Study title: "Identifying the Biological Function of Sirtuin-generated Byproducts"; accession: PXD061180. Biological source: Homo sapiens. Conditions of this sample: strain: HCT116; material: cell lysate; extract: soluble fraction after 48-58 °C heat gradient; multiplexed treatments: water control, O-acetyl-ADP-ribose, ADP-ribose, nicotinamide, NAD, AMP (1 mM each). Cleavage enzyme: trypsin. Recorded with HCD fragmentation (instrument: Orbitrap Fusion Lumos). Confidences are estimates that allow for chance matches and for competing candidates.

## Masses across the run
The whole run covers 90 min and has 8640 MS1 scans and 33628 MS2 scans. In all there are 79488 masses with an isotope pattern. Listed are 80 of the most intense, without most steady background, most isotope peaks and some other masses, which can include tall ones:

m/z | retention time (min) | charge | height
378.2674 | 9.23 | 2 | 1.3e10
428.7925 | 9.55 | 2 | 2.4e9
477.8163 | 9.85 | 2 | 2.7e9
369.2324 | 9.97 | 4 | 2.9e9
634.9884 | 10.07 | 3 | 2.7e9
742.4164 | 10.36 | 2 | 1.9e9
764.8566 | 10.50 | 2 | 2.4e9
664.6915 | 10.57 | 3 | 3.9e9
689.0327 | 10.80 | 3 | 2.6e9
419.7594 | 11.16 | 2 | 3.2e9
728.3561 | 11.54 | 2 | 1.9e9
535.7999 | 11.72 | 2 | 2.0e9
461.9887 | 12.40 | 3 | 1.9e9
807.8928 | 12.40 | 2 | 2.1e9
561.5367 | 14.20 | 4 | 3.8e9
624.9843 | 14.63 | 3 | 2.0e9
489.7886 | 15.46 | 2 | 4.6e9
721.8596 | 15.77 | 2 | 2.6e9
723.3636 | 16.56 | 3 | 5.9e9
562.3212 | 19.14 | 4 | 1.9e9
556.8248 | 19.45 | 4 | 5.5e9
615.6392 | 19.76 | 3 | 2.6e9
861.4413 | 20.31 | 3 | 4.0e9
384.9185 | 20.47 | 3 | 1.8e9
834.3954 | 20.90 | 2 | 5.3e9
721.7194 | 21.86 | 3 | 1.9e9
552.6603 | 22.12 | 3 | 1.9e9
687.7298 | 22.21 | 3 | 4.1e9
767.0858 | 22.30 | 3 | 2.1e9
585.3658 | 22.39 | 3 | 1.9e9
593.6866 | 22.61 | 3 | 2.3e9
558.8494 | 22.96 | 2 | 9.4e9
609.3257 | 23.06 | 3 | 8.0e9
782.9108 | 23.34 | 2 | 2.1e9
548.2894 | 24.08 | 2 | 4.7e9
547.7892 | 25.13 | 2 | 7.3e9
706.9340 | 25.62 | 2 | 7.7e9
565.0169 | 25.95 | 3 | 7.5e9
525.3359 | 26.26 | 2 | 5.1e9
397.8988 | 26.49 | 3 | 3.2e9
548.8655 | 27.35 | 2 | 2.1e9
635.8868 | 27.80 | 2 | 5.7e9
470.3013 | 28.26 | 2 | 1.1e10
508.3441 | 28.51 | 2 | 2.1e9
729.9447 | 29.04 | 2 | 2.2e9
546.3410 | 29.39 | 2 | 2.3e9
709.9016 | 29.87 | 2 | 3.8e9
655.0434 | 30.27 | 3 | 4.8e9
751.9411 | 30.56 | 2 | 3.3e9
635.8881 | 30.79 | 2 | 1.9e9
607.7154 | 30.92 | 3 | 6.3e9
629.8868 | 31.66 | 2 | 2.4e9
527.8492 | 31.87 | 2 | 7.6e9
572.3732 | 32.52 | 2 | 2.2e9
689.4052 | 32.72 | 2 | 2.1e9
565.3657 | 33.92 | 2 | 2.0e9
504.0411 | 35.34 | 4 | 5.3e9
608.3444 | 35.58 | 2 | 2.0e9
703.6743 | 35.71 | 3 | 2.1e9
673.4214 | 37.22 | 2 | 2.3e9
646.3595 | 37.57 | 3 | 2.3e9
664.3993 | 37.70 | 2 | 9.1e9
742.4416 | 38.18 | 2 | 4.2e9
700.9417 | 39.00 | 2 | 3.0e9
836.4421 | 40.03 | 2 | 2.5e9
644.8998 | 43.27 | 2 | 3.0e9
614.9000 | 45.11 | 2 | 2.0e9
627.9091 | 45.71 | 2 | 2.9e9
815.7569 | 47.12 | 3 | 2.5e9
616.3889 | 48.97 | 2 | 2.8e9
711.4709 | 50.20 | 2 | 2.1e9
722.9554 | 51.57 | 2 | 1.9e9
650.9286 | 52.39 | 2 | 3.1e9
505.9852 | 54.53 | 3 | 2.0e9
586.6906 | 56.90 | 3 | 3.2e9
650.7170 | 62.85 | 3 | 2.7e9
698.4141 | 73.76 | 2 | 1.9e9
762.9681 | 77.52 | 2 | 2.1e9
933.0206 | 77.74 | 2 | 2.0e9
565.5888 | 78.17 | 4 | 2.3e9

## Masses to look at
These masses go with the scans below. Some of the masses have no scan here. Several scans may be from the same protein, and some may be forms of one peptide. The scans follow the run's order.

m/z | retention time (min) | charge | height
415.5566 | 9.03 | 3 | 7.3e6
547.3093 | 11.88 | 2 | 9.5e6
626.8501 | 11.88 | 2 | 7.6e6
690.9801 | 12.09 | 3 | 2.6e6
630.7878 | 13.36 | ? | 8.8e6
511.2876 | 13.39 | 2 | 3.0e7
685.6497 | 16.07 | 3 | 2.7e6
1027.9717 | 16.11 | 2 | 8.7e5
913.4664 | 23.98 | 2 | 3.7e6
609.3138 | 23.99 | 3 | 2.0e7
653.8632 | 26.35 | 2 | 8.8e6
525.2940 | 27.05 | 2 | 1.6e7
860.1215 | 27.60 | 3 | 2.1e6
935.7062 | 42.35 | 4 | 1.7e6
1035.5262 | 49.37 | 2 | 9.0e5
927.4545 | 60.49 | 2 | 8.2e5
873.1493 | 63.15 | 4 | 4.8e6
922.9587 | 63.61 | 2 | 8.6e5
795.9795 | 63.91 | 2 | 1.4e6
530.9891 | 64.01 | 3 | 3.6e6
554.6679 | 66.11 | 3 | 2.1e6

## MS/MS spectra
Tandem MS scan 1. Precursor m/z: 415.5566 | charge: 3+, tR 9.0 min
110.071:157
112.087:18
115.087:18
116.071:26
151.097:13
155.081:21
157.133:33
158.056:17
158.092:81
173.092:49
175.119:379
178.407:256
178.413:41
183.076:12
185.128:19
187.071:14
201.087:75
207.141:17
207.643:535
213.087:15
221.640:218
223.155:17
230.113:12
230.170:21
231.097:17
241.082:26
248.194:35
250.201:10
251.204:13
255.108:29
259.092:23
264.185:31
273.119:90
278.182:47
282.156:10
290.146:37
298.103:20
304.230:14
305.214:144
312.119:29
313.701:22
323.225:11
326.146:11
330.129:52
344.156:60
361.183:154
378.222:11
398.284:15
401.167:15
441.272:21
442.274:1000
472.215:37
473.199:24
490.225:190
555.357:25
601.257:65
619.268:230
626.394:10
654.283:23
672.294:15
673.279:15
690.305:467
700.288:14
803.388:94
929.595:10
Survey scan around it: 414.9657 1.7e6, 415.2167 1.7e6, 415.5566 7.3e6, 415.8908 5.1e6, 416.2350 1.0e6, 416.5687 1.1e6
Marked peaks: 110.071 -> imm H; 112.087 -> imm R-NH3; 157.133 -> int(IA-CO); 158.092 -> y1-NH3; 173.092 -> int(AE-CO); 175.119 -> y1; 183.076 -> int(AE-H2O); 185.128 -> int(IA); 187.071 -> int(AD); 201.087 -> int(AE); 221.640 -> b1^2; 231.097 -> int(EE-CO); 241.082 -> int(EE-H2O); 259.092 -> int(EE); 273.119 -> y2-NH3; 278.182 -> b2^2; 290.146 -> y2; 305.214 -> whole tag; 312.119 -> int(AEE-H2O); 313.701 -> b3^2; 330.129 -> int(AEE); 344.156 -> y3-NH3; 361.183 -> y3; 378.222 -> b4^2; 401.167 -> int(AEEA); 442.274 -> b1; 472.215 -> y4-H2O; 473.199 -> y4-NH3; 490.225 -> y4; 555.357 -> b2; 601.257 -> y5-H2O; 619.268 -> y5; 626.394 -> b3; 672.294 -> y6-H2O; 673.279 -> y6-NH3; 690.305 -> y6; 803.388 -> y7
Candidate sequences:
1. (+304.21)-HIAEEADR, probability 0.99
Source protein: Tropomyosin alpha-4 chain (TPM4, P67936) (or a close relative)

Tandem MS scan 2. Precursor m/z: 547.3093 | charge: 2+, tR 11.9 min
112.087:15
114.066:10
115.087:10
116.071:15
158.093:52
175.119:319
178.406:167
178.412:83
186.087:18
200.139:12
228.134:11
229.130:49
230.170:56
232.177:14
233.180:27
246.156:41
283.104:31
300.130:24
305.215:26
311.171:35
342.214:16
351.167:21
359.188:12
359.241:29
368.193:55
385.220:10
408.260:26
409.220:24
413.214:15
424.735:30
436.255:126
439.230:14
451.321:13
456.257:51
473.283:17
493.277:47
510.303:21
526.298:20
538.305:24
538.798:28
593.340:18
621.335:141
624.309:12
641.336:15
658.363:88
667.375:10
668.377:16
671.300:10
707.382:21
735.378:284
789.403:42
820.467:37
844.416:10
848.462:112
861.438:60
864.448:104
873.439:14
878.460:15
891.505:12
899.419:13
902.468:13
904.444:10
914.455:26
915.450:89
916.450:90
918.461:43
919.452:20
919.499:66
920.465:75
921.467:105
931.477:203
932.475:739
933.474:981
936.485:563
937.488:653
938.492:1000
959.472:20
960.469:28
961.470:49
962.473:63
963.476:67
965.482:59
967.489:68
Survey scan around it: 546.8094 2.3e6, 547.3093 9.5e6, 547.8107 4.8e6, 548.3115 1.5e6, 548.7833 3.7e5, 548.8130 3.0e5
Marked peaks: 112.087 -> imm R-NH3; 158.093 -> y1-NH3; 175.119 -> y1; 229.130 -> y2-NH3; 246.156 -> y2; 300.130 -> int(GQN); 305.215 -> whole tag; 342.214 -> y3-NH3; 359.241 -> y3; 408.260 -> a1; 413.214 -> int(GQNL); 436.255 -> b1; 456.257 -> y4-NH3; 473.283 -> y4; 493.277 -> b2; 538.305 -> precursor-H2O^2; 538.798 -> precursor-NH3^2; 593.340 -> a3; 621.335 -> b3; 641.336 -> y6-NH3; 658.363 -> y6; 707.382 -> a4; 735.378 -> b4; 820.467 -> a5; 848.462 -> b5; 891.505 -> a6; 902.468 -> b6-NH3; 919.499 -> b6
Candidate sequences:
1. (+304.21)-MGQNLAR, probability 0.99
Source protein: Integrin beta-4 (ITGB4, P16144)

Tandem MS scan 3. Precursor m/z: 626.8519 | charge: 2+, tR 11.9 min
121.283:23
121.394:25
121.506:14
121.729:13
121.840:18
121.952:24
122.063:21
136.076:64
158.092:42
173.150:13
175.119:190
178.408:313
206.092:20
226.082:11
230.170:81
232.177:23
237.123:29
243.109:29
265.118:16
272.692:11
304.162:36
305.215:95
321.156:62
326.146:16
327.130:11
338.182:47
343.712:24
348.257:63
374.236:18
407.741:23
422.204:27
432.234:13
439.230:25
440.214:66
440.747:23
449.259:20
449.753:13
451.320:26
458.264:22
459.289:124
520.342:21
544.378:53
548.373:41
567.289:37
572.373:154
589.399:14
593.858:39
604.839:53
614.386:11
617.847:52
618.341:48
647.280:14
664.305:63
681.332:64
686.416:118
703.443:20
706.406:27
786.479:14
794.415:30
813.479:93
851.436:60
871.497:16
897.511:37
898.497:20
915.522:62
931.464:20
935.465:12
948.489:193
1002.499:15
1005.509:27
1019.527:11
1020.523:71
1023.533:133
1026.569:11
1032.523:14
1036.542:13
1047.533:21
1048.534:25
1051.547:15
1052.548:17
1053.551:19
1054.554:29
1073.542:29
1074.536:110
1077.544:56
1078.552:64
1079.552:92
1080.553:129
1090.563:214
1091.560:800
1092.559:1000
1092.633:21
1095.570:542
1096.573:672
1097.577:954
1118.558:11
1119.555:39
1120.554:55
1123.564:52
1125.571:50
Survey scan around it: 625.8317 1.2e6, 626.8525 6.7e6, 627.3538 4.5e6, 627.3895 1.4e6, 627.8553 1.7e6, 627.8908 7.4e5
Marked peaks: 136.076 -> imm Y; 158.092 -> y1-NH3; 175.119 -> y1; 305.215 -> whole tag; 321.156 -> y2-NH3; 338.182 -> y2; 422.204 -> y3-NH3; 439.230 -> y3; 459.289 -> b2; 544.378 -> a3; 567.289 -> y4; 572.373 -> b3; 617.847 -> precursor-H2O^2; 618.341 -> precursor-NH3^2; 664.305 -> y5-NH3; 681.332 -> y5; 686.416 -> b4; 794.415 -> y6; 851.436 -> y7; 897.511 -> b6-H2O; 898.497 -> b6-NH3; 915.522 -> b6
Candidate sequences:
1. (+304.21)-PGINQTYR, probability 0.99
Source protein: Histone-lysine N-methyltransferase SETDB1 (SETDB1, Q15047)

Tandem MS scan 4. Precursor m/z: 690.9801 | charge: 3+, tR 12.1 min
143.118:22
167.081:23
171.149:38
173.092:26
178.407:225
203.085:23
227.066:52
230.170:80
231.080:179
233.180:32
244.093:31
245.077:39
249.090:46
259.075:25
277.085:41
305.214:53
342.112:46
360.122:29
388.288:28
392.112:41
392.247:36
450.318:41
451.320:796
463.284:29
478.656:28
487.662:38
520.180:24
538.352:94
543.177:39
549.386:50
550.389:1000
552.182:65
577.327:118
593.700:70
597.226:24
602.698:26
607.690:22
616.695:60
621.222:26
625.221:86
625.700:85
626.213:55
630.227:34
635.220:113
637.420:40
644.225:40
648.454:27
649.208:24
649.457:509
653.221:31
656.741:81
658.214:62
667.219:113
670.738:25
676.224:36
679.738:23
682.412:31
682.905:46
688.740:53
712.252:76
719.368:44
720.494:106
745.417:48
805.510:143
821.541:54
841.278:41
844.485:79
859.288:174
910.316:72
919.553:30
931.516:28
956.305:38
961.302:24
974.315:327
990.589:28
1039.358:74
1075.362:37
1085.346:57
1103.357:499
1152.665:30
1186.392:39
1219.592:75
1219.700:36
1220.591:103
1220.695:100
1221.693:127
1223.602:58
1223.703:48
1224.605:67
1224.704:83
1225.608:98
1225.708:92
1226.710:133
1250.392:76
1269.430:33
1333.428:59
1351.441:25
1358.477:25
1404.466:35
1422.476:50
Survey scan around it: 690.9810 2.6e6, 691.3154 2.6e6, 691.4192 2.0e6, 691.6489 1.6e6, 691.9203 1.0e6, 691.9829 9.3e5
Marked peaks: 173.092 -> int(TA); 227.066 -> b2-H2O; 231.080 -> int(M(+15.99)T-H2O); 244.093 -> int(DQ); 245.077 -> b2; 249.090 -> int(M(+15.99)T); 259.075 -> int(EM(+15.99)-H2O); 277.085 -> int(EM(+15.99)); 305.214 -> whole tag; 392.112 -> int(M(+15.99)DE); 451.320 -> y1; 478.656 -> b8-H2O^2; 487.662 -> b8^2; 543.177 -> b9-H2O^2; 550.389 -> y2; 552.182 -> b9^2; 597.226 -> a5; 616.695 -> b10-H2O^2; 625.221 -> b5; 625.700 -> b10^2; 649.457 -> y3; 667.219 -> b11-H2O^2; 676.224 -> b11^2; 712.252 -> b6; 720.494 -> y4; 821.541 -> y5; 841.278 -> b7-H2O; 859.288 -> b7; 910.316 -> b8-CH4SO; 956.305 -> b8-H2O; 974.315 -> b8; 1039.358 -> b9-CH4SO; 1075.362 -> a9; 1085.346 -> b9-H2O; 1103.357 -> b9; 1186.392 -> b10-CH4SO; 1250.392 -> b10; 1333.428 -> b11-H2O; 1351.441 -> b11; 1358.477 -> b12-CH4SO; 1404.466 -> b12-H2O; 1422.476 -> b12
Candidate sequences:
1. (+42.01)-SDQDHSM(+15.99)DEM(+15.99)TAVVK(+304.21), probability 0.99
Source protein: Transcription factor Sp1 (SP1, P08047)
Apparently also in the isolation window: (+304.21)-SANPAVSK(+304.21) [z=2] - 463.284 -> b2; 538.352 -> y2; 577.327 -> b3; 637.420 -> y3; 745.417 -> b5; 805.510 -> y5; 844.485 -> b6; 919.553 -> y6; 931.516 -> b7; 990.589 -> y7

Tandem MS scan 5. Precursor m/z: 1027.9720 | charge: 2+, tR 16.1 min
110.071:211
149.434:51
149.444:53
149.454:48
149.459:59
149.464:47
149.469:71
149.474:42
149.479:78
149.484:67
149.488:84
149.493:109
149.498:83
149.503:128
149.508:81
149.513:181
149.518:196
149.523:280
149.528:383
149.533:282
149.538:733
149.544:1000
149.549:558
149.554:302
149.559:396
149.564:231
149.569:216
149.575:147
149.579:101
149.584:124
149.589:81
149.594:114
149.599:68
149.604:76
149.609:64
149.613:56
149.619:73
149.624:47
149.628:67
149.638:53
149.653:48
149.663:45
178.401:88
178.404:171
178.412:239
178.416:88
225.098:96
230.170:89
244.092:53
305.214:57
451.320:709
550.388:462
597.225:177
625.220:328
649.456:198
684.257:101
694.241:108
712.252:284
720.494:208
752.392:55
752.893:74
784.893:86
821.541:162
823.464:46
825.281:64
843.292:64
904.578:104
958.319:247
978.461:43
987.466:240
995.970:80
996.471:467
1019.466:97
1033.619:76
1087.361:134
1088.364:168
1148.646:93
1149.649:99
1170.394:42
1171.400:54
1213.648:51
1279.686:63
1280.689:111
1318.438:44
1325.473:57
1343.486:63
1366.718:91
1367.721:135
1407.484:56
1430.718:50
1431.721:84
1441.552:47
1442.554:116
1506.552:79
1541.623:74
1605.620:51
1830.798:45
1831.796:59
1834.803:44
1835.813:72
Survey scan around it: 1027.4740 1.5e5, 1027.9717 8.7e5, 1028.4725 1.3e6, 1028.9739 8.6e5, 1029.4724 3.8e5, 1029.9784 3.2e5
Compared with scan 4, the neutral mass is about 15.99 Da lighter. Recurring here: that scan's b5, b6, y1, y2, y3, y4 and y5. Moved by the same mass: that scan's b7 to 843.292, b8 to 958.319, b9 to 1087.361.
Marked peaks: 110.071 -> imm H; 305.214 -> whole tag; 451.320 -> y1; 550.388 -> y2; 597.225 -> a5; 625.220 -> b5; 649.456 -> y3; 684.257 -> a6; 694.241 -> b6-H2O; 712.252 -> b6; 720.494 -> y4; 821.541 -> y5; 825.281 -> b7-H2O; 843.292 -> b7; 904.578 -> y6-CH4SO; 958.319 -> b8; 995.970 -> precursor-CH4SO^2; 1033.619 -> y7-CH4SO; 1087.361 -> b9; 1088.364 -> b9 isotope; 1148.646 -> y8-CH4SO; 1149.649 -> y8-CH4SO isotope; 1170.394 -> b10-CH4SO; 1171.400 -> b10-CH4SO isotope; 1279.686 -> y9-CH4SO; 1366.718 -> y10-CH4SO; 1367.721 -> y10-CH4SO isotope; 1430.718 -> y10; 1431.721 -> y10 isotope; 1441.552 -> b13-CH4SO
Candidate sequences:
1. (+42.01)-SDQDHSMDEM(+15.99)TAVVK(+304.21), probability 0.99
Source protein: Transcription factor Sp1 (SP1, P08047)

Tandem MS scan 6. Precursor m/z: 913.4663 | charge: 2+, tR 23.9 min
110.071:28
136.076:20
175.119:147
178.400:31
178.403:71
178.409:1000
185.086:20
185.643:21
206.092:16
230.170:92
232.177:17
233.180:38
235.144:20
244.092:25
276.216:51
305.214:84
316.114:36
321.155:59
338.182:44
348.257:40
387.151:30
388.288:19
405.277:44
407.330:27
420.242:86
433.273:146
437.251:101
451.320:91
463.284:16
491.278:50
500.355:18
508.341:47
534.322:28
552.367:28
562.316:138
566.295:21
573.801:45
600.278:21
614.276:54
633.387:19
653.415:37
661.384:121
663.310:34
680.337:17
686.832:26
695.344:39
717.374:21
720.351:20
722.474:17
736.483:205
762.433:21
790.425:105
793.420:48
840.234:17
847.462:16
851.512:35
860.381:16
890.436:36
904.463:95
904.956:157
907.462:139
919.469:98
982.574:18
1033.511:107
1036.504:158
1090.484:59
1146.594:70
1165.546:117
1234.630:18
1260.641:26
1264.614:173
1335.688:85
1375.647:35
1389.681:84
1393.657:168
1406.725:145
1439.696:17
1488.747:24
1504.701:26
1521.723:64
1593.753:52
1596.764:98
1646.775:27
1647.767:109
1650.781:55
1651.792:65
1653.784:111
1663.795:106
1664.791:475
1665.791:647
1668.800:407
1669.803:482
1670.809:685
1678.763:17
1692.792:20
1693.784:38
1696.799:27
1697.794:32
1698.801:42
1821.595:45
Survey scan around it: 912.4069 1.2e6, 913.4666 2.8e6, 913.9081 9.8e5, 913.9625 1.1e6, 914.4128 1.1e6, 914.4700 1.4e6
Marked peaks: 136.076 -> imm Y; 175.119 -> y1; 305.214 -> whole tag; 321.155 -> y2-NH3; 338.182 -> y2; 405.277 -> a1; 433.273 -> b1; 437.251 -> y3; 534.322 -> a2; 562.316 -> b2; 566.295 -> y4; 633.387 -> a3; 661.384 -> b3; 663.310 -> y5-NH3; 680.337 -> y5; 762.433 -> a4; 790.425 -> b4; 793.420 -> y6; 890.436 -> y7-NH3; 904.463 -> precursor-H2O^2; 904.956 -> precursor-NH3^2; 907.462 -> y7; 919.469 -> b5; 1033.511 -> b6; 1036.504 -> y8; 1146.594 -> b7; 1165.546 -> y9; 1260.641 -> b8; 1264.614 -> y10; 1375.647 -> y11-H2O; 1389.681 -> b9; 1393.657 -> y11; 1488.747 -> b10
Candidate sequences:
1. (+304.21)-QEVEENLNEVYR, probability 0.99
Source protein: Integrin beta-4 (ITGB4, P16144)

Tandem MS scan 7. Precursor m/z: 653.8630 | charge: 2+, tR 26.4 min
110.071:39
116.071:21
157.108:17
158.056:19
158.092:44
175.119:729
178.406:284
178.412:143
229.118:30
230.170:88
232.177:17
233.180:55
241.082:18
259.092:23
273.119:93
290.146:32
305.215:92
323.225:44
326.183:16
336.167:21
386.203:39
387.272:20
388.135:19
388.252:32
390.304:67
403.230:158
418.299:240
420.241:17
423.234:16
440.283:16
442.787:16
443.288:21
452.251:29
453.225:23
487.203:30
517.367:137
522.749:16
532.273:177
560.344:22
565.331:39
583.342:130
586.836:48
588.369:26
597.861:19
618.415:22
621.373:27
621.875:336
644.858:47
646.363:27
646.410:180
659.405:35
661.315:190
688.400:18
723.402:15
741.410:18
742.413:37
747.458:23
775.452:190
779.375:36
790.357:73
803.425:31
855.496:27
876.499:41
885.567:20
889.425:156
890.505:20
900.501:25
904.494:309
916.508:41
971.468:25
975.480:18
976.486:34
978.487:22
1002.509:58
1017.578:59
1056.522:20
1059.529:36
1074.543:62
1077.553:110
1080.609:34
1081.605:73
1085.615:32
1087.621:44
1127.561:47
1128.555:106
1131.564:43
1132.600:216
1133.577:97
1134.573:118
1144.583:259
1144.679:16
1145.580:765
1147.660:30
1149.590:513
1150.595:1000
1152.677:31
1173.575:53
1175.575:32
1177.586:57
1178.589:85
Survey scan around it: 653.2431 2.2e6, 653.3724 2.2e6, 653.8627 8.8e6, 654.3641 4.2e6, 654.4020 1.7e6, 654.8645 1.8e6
Marked peaks: 157.108 -> y1-H2O; 158.092 -> y1-NH3; 175.119 -> y1; 273.119 -> y2-NH3; 290.146 -> y2; 305.215 -> whole tag; 386.203 -> y3-NH3; 388.135 -> int(EEE); 390.304 -> a1; 403.230 -> y3; 418.299 -> b1; 487.203 -> int(VEEE); 517.367 -> b2; 532.273 -> y4; 618.415 -> a3; 644.858 -> precursor-H2O^2; 646.410 -> b3; 661.315 -> y5; 747.458 -> a4; 775.452 -> b4; 790.357 -> y6; 876.499 -> a5; 889.425 -> y7; 904.494 -> b5; 1017.578 -> b6; 1132.600 -> b7
Candidate sequences:
1. (+304.21)-LVEEELDR, probability 0.99
Source protein: Tropomyosin alpha-4 chain (TPM4, P67936) (or a close relative)

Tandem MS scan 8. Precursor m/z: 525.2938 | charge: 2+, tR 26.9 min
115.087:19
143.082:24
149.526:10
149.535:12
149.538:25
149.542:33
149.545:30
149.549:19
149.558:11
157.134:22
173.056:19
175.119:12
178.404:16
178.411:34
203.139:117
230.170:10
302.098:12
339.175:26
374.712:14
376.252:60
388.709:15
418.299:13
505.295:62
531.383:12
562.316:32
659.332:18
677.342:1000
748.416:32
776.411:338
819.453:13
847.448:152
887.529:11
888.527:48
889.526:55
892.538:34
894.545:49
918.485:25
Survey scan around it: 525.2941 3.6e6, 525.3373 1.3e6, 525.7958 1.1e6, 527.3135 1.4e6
Marked peaks: 115.087 -> int(AA-CO); 143.082 -> int(AA); 173.056 -> int(GD); 203.139 -> y2; 302.098 -> int(EGD); 376.252 -> b1; 505.295 -> b2; 562.316 -> b3; 659.332 -> b4-H2O; 677.342 -> b4; 748.416 -> a5; 776.411 -> b5; 819.453 -> a6; 847.448 -> b6; 918.485 -> b7
Candidate sequences:
1. (+304.21)-AEGDVAAL, probability 0.99
Source protein: Tropomyosin alpha-4 chain (TPM4, P67936)

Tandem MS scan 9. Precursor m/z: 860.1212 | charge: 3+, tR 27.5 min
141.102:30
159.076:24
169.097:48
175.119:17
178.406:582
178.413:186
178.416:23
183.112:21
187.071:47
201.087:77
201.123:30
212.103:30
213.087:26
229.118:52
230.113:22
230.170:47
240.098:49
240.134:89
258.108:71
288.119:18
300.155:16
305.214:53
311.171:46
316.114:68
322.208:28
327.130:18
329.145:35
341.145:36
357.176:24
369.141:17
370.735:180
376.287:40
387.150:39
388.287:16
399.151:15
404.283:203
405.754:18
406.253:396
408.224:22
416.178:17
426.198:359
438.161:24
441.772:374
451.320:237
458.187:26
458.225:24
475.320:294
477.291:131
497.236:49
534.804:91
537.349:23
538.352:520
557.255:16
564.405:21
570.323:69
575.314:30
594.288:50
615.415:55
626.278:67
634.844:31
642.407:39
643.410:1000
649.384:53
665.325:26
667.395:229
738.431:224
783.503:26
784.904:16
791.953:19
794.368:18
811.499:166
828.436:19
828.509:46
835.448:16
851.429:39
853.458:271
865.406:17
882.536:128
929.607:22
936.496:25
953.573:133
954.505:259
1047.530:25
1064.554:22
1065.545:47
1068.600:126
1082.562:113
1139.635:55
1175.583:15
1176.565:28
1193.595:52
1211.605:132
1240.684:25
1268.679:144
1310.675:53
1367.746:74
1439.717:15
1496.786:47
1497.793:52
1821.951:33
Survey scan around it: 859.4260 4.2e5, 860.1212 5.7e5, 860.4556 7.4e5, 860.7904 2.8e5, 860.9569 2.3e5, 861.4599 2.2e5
Marked peaks: 141.102 -> int(AP-CO); 159.076 -> int(AD-CO); 169.097 -> int(AP); 187.071 -> int(AD); 201.087 -> int(AE); 201.123 -> int(EV-CO); 212.103 -> int(QT-H2O); 229.118 -> int(EV); 230.113 -> int(QT); 240.098 -> int(EQ-H2O); 240.134 -> int(APA); 258.108 -> int(EQ); 288.119 -> int(TDA); 300.155 -> int(AEV); 305.214 -> whole tag; 311.171 -> int(APAA); 316.114 -> int(DAE); 329.145 -> int(AAAD); 357.176 -> int(VEQ); 376.287 -> a1; 387.150 -> int(ADAE); 404.283 -> b1; 408.224 -> int(PAPAA); 416.178 -> int(QTDA); 426.198 -> int(PAAAD); 451.320 -> y1; 458.225 -> int(VEQT); 475.320 -> b2; 497.236 -> int(PAAADA); 538.352 -> y2; 615.415 -> a4; 643.410 -> b4; 649.384 -> y3-H2O; 667.395 -> y3; 738.431 -> y4; 783.503 -> a6; 811.499 -> b6; 835.448 -> y5-H2O; 853.458 -> y5; 882.536 -> b7; 936.496 -> y6-H2O; 953.573 -> b8; 954.505 -> y6; 1064.554 -> y7-H2O; 1065.545 -> y7-NH3; 1068.600 -> b9; 1082.562 -> y7; 1139.635 -> b10; 1193.595 -> y8-H2O; 1211.605 -> y8; 1240.684 -> a11; 1268.679 -> b11; 1310.675 -> y9; 1367.746 -> b12; 1439.717 -> y10; 1496.786 -> b13; 1497.793 -> b13 isotope
Candidate sequences:
1. (+304.21)-VAPAPAAADAEVEQTDAESK(+304.21), probability 0.99
Source protein: A-kinase anchor protein 8 (AKAP8, O43823)

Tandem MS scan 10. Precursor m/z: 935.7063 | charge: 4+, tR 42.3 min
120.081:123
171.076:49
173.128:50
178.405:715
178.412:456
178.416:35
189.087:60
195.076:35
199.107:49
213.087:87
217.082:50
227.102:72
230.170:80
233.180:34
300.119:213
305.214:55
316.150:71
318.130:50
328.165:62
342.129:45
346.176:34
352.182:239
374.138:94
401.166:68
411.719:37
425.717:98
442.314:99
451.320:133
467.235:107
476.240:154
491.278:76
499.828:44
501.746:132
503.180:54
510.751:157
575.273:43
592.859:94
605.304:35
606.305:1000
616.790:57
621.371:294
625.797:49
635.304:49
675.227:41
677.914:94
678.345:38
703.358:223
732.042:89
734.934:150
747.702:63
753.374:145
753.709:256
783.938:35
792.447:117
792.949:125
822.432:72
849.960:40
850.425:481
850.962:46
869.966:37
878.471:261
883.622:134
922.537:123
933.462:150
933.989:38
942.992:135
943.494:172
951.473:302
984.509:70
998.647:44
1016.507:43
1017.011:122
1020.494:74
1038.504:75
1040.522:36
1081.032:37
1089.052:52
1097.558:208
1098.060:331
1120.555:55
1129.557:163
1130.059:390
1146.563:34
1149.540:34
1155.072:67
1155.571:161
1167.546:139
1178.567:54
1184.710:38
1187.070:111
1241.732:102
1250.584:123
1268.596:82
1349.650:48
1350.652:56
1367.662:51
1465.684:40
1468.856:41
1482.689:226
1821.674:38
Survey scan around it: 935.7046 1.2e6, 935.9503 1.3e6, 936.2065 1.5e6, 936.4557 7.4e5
Marked peaks: 120.081 -> imm F; 171.076 -> int(TS-H2O); 189.087 -> int(TS); 199.107 -> int(PE-CO); 213.087 -> int(DP); 217.082 -> int(SE); 227.102 -> int(PE); 300.119 -> int(TSE-H2O); 305.214 -> whole tag; 316.150 -> int(TVD); 318.130 -> int(TSE); 328.165 -> int(PFT-H2O); 342.129 -> int(EDP); 346.176 -> int(PFT); 374.138 -> int(PEM(+15.99)); 442.314 -> y2^2; 451.320 -> y1; 491.278 -> b2; 499.828 -> y3^2; 503.180 -> int(PEM(+15.99)E); 592.859 -> y5^2; 606.305 -> b3; 621.371 -> y6^2; 675.227 -> int(PEM(+15.99)EGD); 677.914 -> y7^2; 703.358 -> b4; 734.934 -> y8^2; 753.374 -> y15^3; 753.709 -> y15^3 isotope; 783.938 -> y9-NH3^2; 792.447 -> y9^2; 792.949 -> y9^2 isotope; 822.432 -> a5; 849.960 -> y10^2; 850.425 -> b5; 869.966 -> y11-NH3^2; 878.471 -> y11^2; 883.622 -> y2; 933.462 -> b6-H2O; 933.989 -> y12-H2O^2; 942.992 -> y12^2; 943.494 -> y12^2 isotope; 951.473 -> b6; 984.509 -> y13-CH4SO^2; 998.647 -> y3; 1016.507 -> y13^2; 1020.494 -> b7-H2O; 1038.504 -> b7; 1081.032 -> y14^2; 1097.558 -> y15-CH4SO^2; 1098.060 -> y15-CH4SO^2 isotope; 1120.555 -> y15-H2O^2; 1129.557 -> y15^2; 1130.059 -> y15^2 isotope; 1149.540 -> b8-H2O; 1155.072 -> y16-CH4SO^2; 1155.571 -> y16-CH4SO^2 isotope; 1167.546 -> b8; 1178.567 -> y16-NH3^2; 1184.710 -> y5; 1187.070 -> y16^2; 1241.732 -> y6; 1250.584 -> b9-H2O; 1268.596 -> b9; 1349.650 -> b10-H2O; 1350.652 -> b10-H2O isotope; 1367.662 -> b10; 1468.856 -> y8; 1482.689 -> b11
Candidate sequences:
1. (+304.21)-GEDPFTSETVDPEM(+15.99)EGDDNLGGEDK(+304.21)K(+304.21), probability 0.99
Source protein: A-kinase anchor protein 8 (AKAP8, O43823)

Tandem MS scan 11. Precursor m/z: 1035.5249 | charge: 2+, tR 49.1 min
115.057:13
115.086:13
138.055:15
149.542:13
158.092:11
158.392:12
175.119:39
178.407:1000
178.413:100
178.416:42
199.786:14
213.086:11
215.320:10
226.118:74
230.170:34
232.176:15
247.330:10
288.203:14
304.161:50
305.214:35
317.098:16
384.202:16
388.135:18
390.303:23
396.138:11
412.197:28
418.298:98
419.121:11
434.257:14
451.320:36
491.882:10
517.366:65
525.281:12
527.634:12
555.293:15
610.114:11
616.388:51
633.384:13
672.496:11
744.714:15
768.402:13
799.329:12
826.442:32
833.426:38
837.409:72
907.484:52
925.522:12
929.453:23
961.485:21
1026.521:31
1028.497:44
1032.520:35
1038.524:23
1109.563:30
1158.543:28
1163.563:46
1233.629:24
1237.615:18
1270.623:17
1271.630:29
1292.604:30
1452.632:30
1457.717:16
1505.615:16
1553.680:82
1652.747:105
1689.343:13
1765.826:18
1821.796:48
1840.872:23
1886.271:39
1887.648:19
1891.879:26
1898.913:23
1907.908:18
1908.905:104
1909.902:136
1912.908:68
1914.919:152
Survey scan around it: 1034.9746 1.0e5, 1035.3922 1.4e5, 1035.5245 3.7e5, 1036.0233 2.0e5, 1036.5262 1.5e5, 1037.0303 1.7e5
Marked peaks: 158.092 -> y1-NH3; 175.119 -> y1; 226.118 -> int(GPA); 305.214 -> whole tag; 390.303 -> a1; 418.298 -> b1; 517.366 -> b2; 833.426 -> y9; 907.484 -> b5; 961.485 -> y10; 1026.521 -> precursor-H2O^2; 1032.520 -> y11; 1038.524 -> b6; 1109.563 -> b7; 1163.563 -> y12; 1237.615 -> b8; 1292.604 -> y13; 1452.632 -> y14; 1553.680 -> y15; 1652.747 -> y16
Candidate sequences:
1. (+304.21)-LVTC(+57.02)EMAQGGGPATAFR, probability 0.99
Source protein: Integrin beta-4 (ITGB4, P16144)

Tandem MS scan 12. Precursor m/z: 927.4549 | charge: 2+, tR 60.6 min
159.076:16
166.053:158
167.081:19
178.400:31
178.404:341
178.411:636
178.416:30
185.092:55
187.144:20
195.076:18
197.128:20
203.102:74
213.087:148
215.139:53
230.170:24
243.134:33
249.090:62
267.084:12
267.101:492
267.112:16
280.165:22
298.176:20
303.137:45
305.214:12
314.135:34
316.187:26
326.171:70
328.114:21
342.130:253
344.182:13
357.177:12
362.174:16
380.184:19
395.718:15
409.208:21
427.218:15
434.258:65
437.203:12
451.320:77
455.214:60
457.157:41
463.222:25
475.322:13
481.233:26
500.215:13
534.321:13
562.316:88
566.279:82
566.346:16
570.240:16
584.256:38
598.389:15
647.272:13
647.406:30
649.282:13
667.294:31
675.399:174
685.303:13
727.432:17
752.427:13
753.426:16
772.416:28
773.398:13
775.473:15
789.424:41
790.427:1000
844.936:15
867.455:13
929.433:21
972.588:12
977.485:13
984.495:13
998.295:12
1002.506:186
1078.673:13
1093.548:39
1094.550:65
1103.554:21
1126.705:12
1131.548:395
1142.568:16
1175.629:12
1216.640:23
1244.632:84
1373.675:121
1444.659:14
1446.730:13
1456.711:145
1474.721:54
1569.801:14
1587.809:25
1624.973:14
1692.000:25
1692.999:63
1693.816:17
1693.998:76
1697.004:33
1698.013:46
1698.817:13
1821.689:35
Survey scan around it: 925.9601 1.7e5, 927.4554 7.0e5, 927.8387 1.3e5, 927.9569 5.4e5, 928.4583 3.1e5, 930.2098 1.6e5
Marked peaks: 166.053 -> y1; 185.092 -> int(DP-CO); 187.144 -> int(TI-CO); 197.128 -> int(TI-H2O); 203.102 -> y2-CH4SO; 213.087 -> int(DP); 215.139 -> int(TI); 243.134 -> int(EL); 249.090 -> y2-H2O; 267.101 -> y2; 305.214 -> whole tag; 316.187 -> y3-CH4SO; 326.171 -> int(LDP); 328.114 -> int(DPD); 342.130 -> int(PDE); 344.182 -> int(LET); 357.177 -> int(QLD); 362.174 -> y3-H2O; 380.184 -> y3; 434.258 -> b1; 455.214 -> int(PDEL); 457.157 -> int(DPDE); 463.222 -> y4-H2O; 481.233 -> y4; 534.321 -> a2; 562.316 -> b2; 584.256 -> int(PDELE); 647.406 -> a3; 675.399 -> b3; 685.303 -> int(PDELET); 772.416 -> b4-H2O; 773.398 -> b4-NH3; 790.427 -> b4; 984.495 -> b6-H2O; 1002.506 -> b6; 1103.554 -> a7; 1131.548 -> b7; 1216.640 -> a8; 1244.632 -> b8; 1373.675 -> b9; 1446.730 -> a10; 1456.711 -> b10-H2O; 1474.721 -> b10; 1569.801 -> b11-H2O; 1587.809 -> b11
Candidate sequences:
1. (+304.21)-EQLDPDELETITM(+15.99), probability 0.99
Source protein: UDP-glucose:glycoprotein glucosyltransferase 1 (UGGT1, Q9NYU2)

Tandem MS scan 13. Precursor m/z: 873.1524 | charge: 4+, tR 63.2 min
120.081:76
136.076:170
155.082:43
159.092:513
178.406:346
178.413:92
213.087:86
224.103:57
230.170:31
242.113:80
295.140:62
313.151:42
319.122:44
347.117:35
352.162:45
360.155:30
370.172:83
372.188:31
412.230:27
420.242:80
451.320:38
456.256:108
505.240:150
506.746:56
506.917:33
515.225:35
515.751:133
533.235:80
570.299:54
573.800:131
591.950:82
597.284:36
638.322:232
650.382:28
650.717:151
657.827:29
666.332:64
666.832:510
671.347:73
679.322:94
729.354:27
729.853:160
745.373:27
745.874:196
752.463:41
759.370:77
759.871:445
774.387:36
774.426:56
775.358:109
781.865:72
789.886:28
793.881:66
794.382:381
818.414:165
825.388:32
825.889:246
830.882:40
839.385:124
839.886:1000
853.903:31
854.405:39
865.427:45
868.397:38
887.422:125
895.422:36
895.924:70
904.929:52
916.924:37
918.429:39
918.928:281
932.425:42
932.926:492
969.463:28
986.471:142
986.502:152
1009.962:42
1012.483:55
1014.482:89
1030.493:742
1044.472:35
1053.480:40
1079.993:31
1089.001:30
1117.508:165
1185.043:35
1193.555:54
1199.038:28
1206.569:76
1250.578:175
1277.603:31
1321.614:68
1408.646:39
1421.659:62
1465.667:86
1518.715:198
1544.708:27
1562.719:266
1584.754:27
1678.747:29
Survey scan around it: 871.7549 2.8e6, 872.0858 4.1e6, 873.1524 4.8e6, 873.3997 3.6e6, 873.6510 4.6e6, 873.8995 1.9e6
Marked peaks: no ion series assigned
Candidate sequences: no confident match

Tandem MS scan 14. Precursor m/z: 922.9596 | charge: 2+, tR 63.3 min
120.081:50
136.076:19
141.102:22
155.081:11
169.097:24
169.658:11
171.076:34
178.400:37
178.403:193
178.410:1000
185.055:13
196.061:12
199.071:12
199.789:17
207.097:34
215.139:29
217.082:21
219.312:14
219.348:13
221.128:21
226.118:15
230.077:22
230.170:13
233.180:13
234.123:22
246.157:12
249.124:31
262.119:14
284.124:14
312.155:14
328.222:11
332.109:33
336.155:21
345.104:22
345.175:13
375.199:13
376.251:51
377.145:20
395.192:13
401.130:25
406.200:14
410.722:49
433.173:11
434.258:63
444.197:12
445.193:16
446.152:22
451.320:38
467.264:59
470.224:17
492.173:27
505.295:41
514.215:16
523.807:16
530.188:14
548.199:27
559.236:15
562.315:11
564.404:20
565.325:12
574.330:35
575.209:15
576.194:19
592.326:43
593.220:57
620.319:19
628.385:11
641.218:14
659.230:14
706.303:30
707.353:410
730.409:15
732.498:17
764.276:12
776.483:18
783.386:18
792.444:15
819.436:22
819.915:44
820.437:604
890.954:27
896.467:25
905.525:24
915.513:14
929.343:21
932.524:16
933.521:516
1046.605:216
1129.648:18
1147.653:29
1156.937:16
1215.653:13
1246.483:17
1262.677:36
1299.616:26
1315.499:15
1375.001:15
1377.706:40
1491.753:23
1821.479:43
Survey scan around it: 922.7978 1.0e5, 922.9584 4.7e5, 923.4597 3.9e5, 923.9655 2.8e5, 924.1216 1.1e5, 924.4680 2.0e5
Marked peaks: 120.081 -> imm F; 199.071 -> int(TD-H2O); 207.097 -> y2; 215.139 -> int(LT); 217.082 -> int(TD); 221.128 -> int(FT-CO); 230.077 -> int(DN); 234.123 -> int(NF-CO); 249.124 -> int(FT); 262.119 -> int(NF); 328.222 -> int(ILT); 332.109 -> int(TDD); 336.155 -> y3-H2O; 345.104 -> int(DDN); 377.145 -> int(DNF); 434.258 -> b1; 445.193 -> int(LTDD); 446.152 -> int(TDDN); 492.173 -> int(DDNF); 505.295 -> b2; 592.326 -> b3; 707.353 -> b4; 792.444 -> a5; 820.437 -> b5; 905.525 -> a6; 915.513 -> b6-H2O; 933.521 -> b6; 1046.605 -> b7; 1129.648 -> b8-H2O; 1147.653 -> b8; 1262.677 -> b9; 1377.706 -> b10; 1491.753 -> b11
Candidate sequences:
1. (+304.21)-EASDIILTDDNFTS, probability 0.99
Source protein: Plasma membrane calcium-transporting ATPase 1 (ATP2B1, P20020) (or a close relative)

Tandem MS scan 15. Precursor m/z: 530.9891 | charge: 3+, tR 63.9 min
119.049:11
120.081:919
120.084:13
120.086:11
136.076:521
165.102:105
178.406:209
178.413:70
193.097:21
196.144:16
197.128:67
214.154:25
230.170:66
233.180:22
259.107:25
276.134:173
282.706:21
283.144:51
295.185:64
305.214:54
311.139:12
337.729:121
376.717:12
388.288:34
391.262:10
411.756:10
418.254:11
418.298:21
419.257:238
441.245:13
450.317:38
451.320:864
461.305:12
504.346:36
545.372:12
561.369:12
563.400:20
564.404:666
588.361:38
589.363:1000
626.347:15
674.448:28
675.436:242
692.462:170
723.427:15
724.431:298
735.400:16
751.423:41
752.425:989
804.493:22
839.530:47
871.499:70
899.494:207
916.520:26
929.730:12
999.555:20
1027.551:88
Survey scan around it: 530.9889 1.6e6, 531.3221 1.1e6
Marked peaks: 120.081 -> imm F; 136.076 -> imm Y; 276.134 -> int(FQ); 282.706 -> y2^2; 283.144 -> int(YF-CO); 305.214 -> whole tag; 311.139 -> int(YF); 391.262 -> a1; 411.756 -> y4-NH3^2; 419.257 -> b1; 451.320 -> y1; 504.346 -> a2; 561.369 -> a3; 564.404 -> y2; 589.363 -> b3; 674.448 -> y3-H2O; 675.436 -> y3-NH3; 692.462 -> y3; 724.431 -> a4; 735.400 -> b4-NH3; 752.425 -> b4; 839.530 -> y4; 871.499 -> a5; 899.494 -> b5; 999.555 -> a6; 1027.551 -> b6
Candidate sequences:
1. (+304.21)-NLGYFQLK(+304.21), probability 0.99
Source protein: UDP-glucose:glycoprotein glucosyltransferase 1 (UGGT1, Q9NYU2)

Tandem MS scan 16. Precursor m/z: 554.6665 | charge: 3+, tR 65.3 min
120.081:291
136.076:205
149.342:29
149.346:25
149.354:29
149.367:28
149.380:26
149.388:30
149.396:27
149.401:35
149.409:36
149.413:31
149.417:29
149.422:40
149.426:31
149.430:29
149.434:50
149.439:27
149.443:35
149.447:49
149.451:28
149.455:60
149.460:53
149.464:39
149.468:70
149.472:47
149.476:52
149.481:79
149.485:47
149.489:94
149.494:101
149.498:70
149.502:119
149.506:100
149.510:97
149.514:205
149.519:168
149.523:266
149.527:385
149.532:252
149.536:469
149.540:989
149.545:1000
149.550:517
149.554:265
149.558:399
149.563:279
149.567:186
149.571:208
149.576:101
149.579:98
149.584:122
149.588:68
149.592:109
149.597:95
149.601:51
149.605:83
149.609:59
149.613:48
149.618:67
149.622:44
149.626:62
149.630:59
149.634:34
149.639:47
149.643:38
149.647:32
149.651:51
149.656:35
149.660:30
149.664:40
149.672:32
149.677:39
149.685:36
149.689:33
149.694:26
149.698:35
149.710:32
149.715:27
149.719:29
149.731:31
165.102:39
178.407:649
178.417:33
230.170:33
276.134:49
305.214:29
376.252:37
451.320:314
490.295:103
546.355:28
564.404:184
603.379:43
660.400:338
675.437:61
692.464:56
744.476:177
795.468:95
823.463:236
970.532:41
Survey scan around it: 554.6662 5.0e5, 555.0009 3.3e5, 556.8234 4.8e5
Against scan 15, the neutral mass is about 71.03 Da heavier. Recurring here: scan 15's y1, y2 and y3. Moved by the same mass: scan 15's b1 to 490.295 (b2 here), b3 to 660.400 (b4 here), b4 to 823.463 (b5 here), b5 to 970.532 (b6 here).
Marked peaks: 120.081 -> imm F; 136.076 -> imm Y; 305.214 -> whole tag; 376.252 -> b1; 451.320 -> y1; 490.295 -> b2; 564.404 -> y2; 603.379 -> b3; 660.400 -> b4; 675.437 -> y3-NH3; 692.464 -> y3; 795.468 -> a5; 823.463 -> b5; 970.532 -> b6
Candidate sequences:
1. (+304.21)-ANLGYFQLK(+304.21), probability 0.95
Source protein: UDP-glucose:glycoprotein glucosyltransferase 1 (UGGT1, Q9NYU2)

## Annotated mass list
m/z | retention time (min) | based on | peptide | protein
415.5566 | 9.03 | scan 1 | (+304.21)-HIAEEADR | TPM4 (or a close relative)
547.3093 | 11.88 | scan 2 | (+304.21)-MGQNLAR | ITGB4
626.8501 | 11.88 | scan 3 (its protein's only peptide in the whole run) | (+304.21)-PGINQTYR | SETDB1 (rests on one peptide)
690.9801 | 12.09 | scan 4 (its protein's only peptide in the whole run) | (+42.01)-SDQDHSM(+15.99)DEM(+15.99)TAVVK(+304.21) | SP1 (rests on one peptide)
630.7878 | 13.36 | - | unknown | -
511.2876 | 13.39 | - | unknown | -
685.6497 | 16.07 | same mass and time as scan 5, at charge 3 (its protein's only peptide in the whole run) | (+42.01)-SDQDHSMDEM(+15.99)TAVVK(+304.21) | SP1 (rests on one peptide)
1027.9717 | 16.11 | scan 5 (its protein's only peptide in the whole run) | (+42.01)-SDQDHSMDEM(+15.99)TAVVK(+304.21) | SP1 (rests on one peptide)
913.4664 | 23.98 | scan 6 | (+304.21)-QEVEENLNEVYR | ITGB4
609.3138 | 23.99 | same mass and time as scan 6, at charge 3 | (+304.21)-QEVEENLNEVYR | ITGB4
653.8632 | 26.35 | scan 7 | (+304.21)-LVEEELDR | TPM4 (or a close relative)
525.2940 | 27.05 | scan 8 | (+304.21)-AEGDVAAL | TPM4
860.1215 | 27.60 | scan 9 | (+304.21)-VAPAPAAADAEVEQTDAESK(+304.21) | AKAP8
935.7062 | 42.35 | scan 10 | (+304.21)-GEDPFTSETVDPEM(+15.99)EGDDNLGGEDK(+304.21)K(+304.21) | AKAP8
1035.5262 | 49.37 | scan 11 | (+304.21)-LVTC(+57.02)EMAQGGGPATAFR | ITGB4
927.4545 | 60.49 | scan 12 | (+304.21)-EQLDPDELETITM(+15.99) | UGGT1
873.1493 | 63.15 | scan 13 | unknown | -
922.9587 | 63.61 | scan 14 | (+304.21)-EASDIILTDDNFTS | ATP2B1 (or a close relative)
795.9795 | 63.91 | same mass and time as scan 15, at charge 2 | (+304.21)-NLGYFQLK(+304.21) | UGGT1
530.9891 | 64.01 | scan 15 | (+304.21)-NLGYFQLK(+304.21) | UGGT1
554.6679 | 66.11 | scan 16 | (+304.21)-ANLGYFQLK(+304.21) | UGGT1

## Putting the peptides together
- Scans 1, 7 and 8: 3 peptides of Tropomyosin alpha-4 chain (TPM4, P67936). These scans cover residues 45-52, 58-65 and 117-124 of its 248 residues. 2 of the peptides could also come from a close relative.
- Scans 2, 6 and 11: 3 peptides of Integrin beta-4 (ITGB4, P16144). These scans cover residues 152-158, 845-856 and 1675-1691 of its 1822 residues.
- Scans 9 and 10: 2 peptides of A-kinase anchor protein 8 (AKAP8, O43823). These scans cover residues 542-567 and 667-686 of its 692 residues.
- Scans 12, 15 and 16: 3 peptides of UDP-glucose:glycoprotein glucosyltransferase 1 (UGGT1, Q9NYU2). These scans cover residues 644-656 and 1149-1157 of its 1555 residues.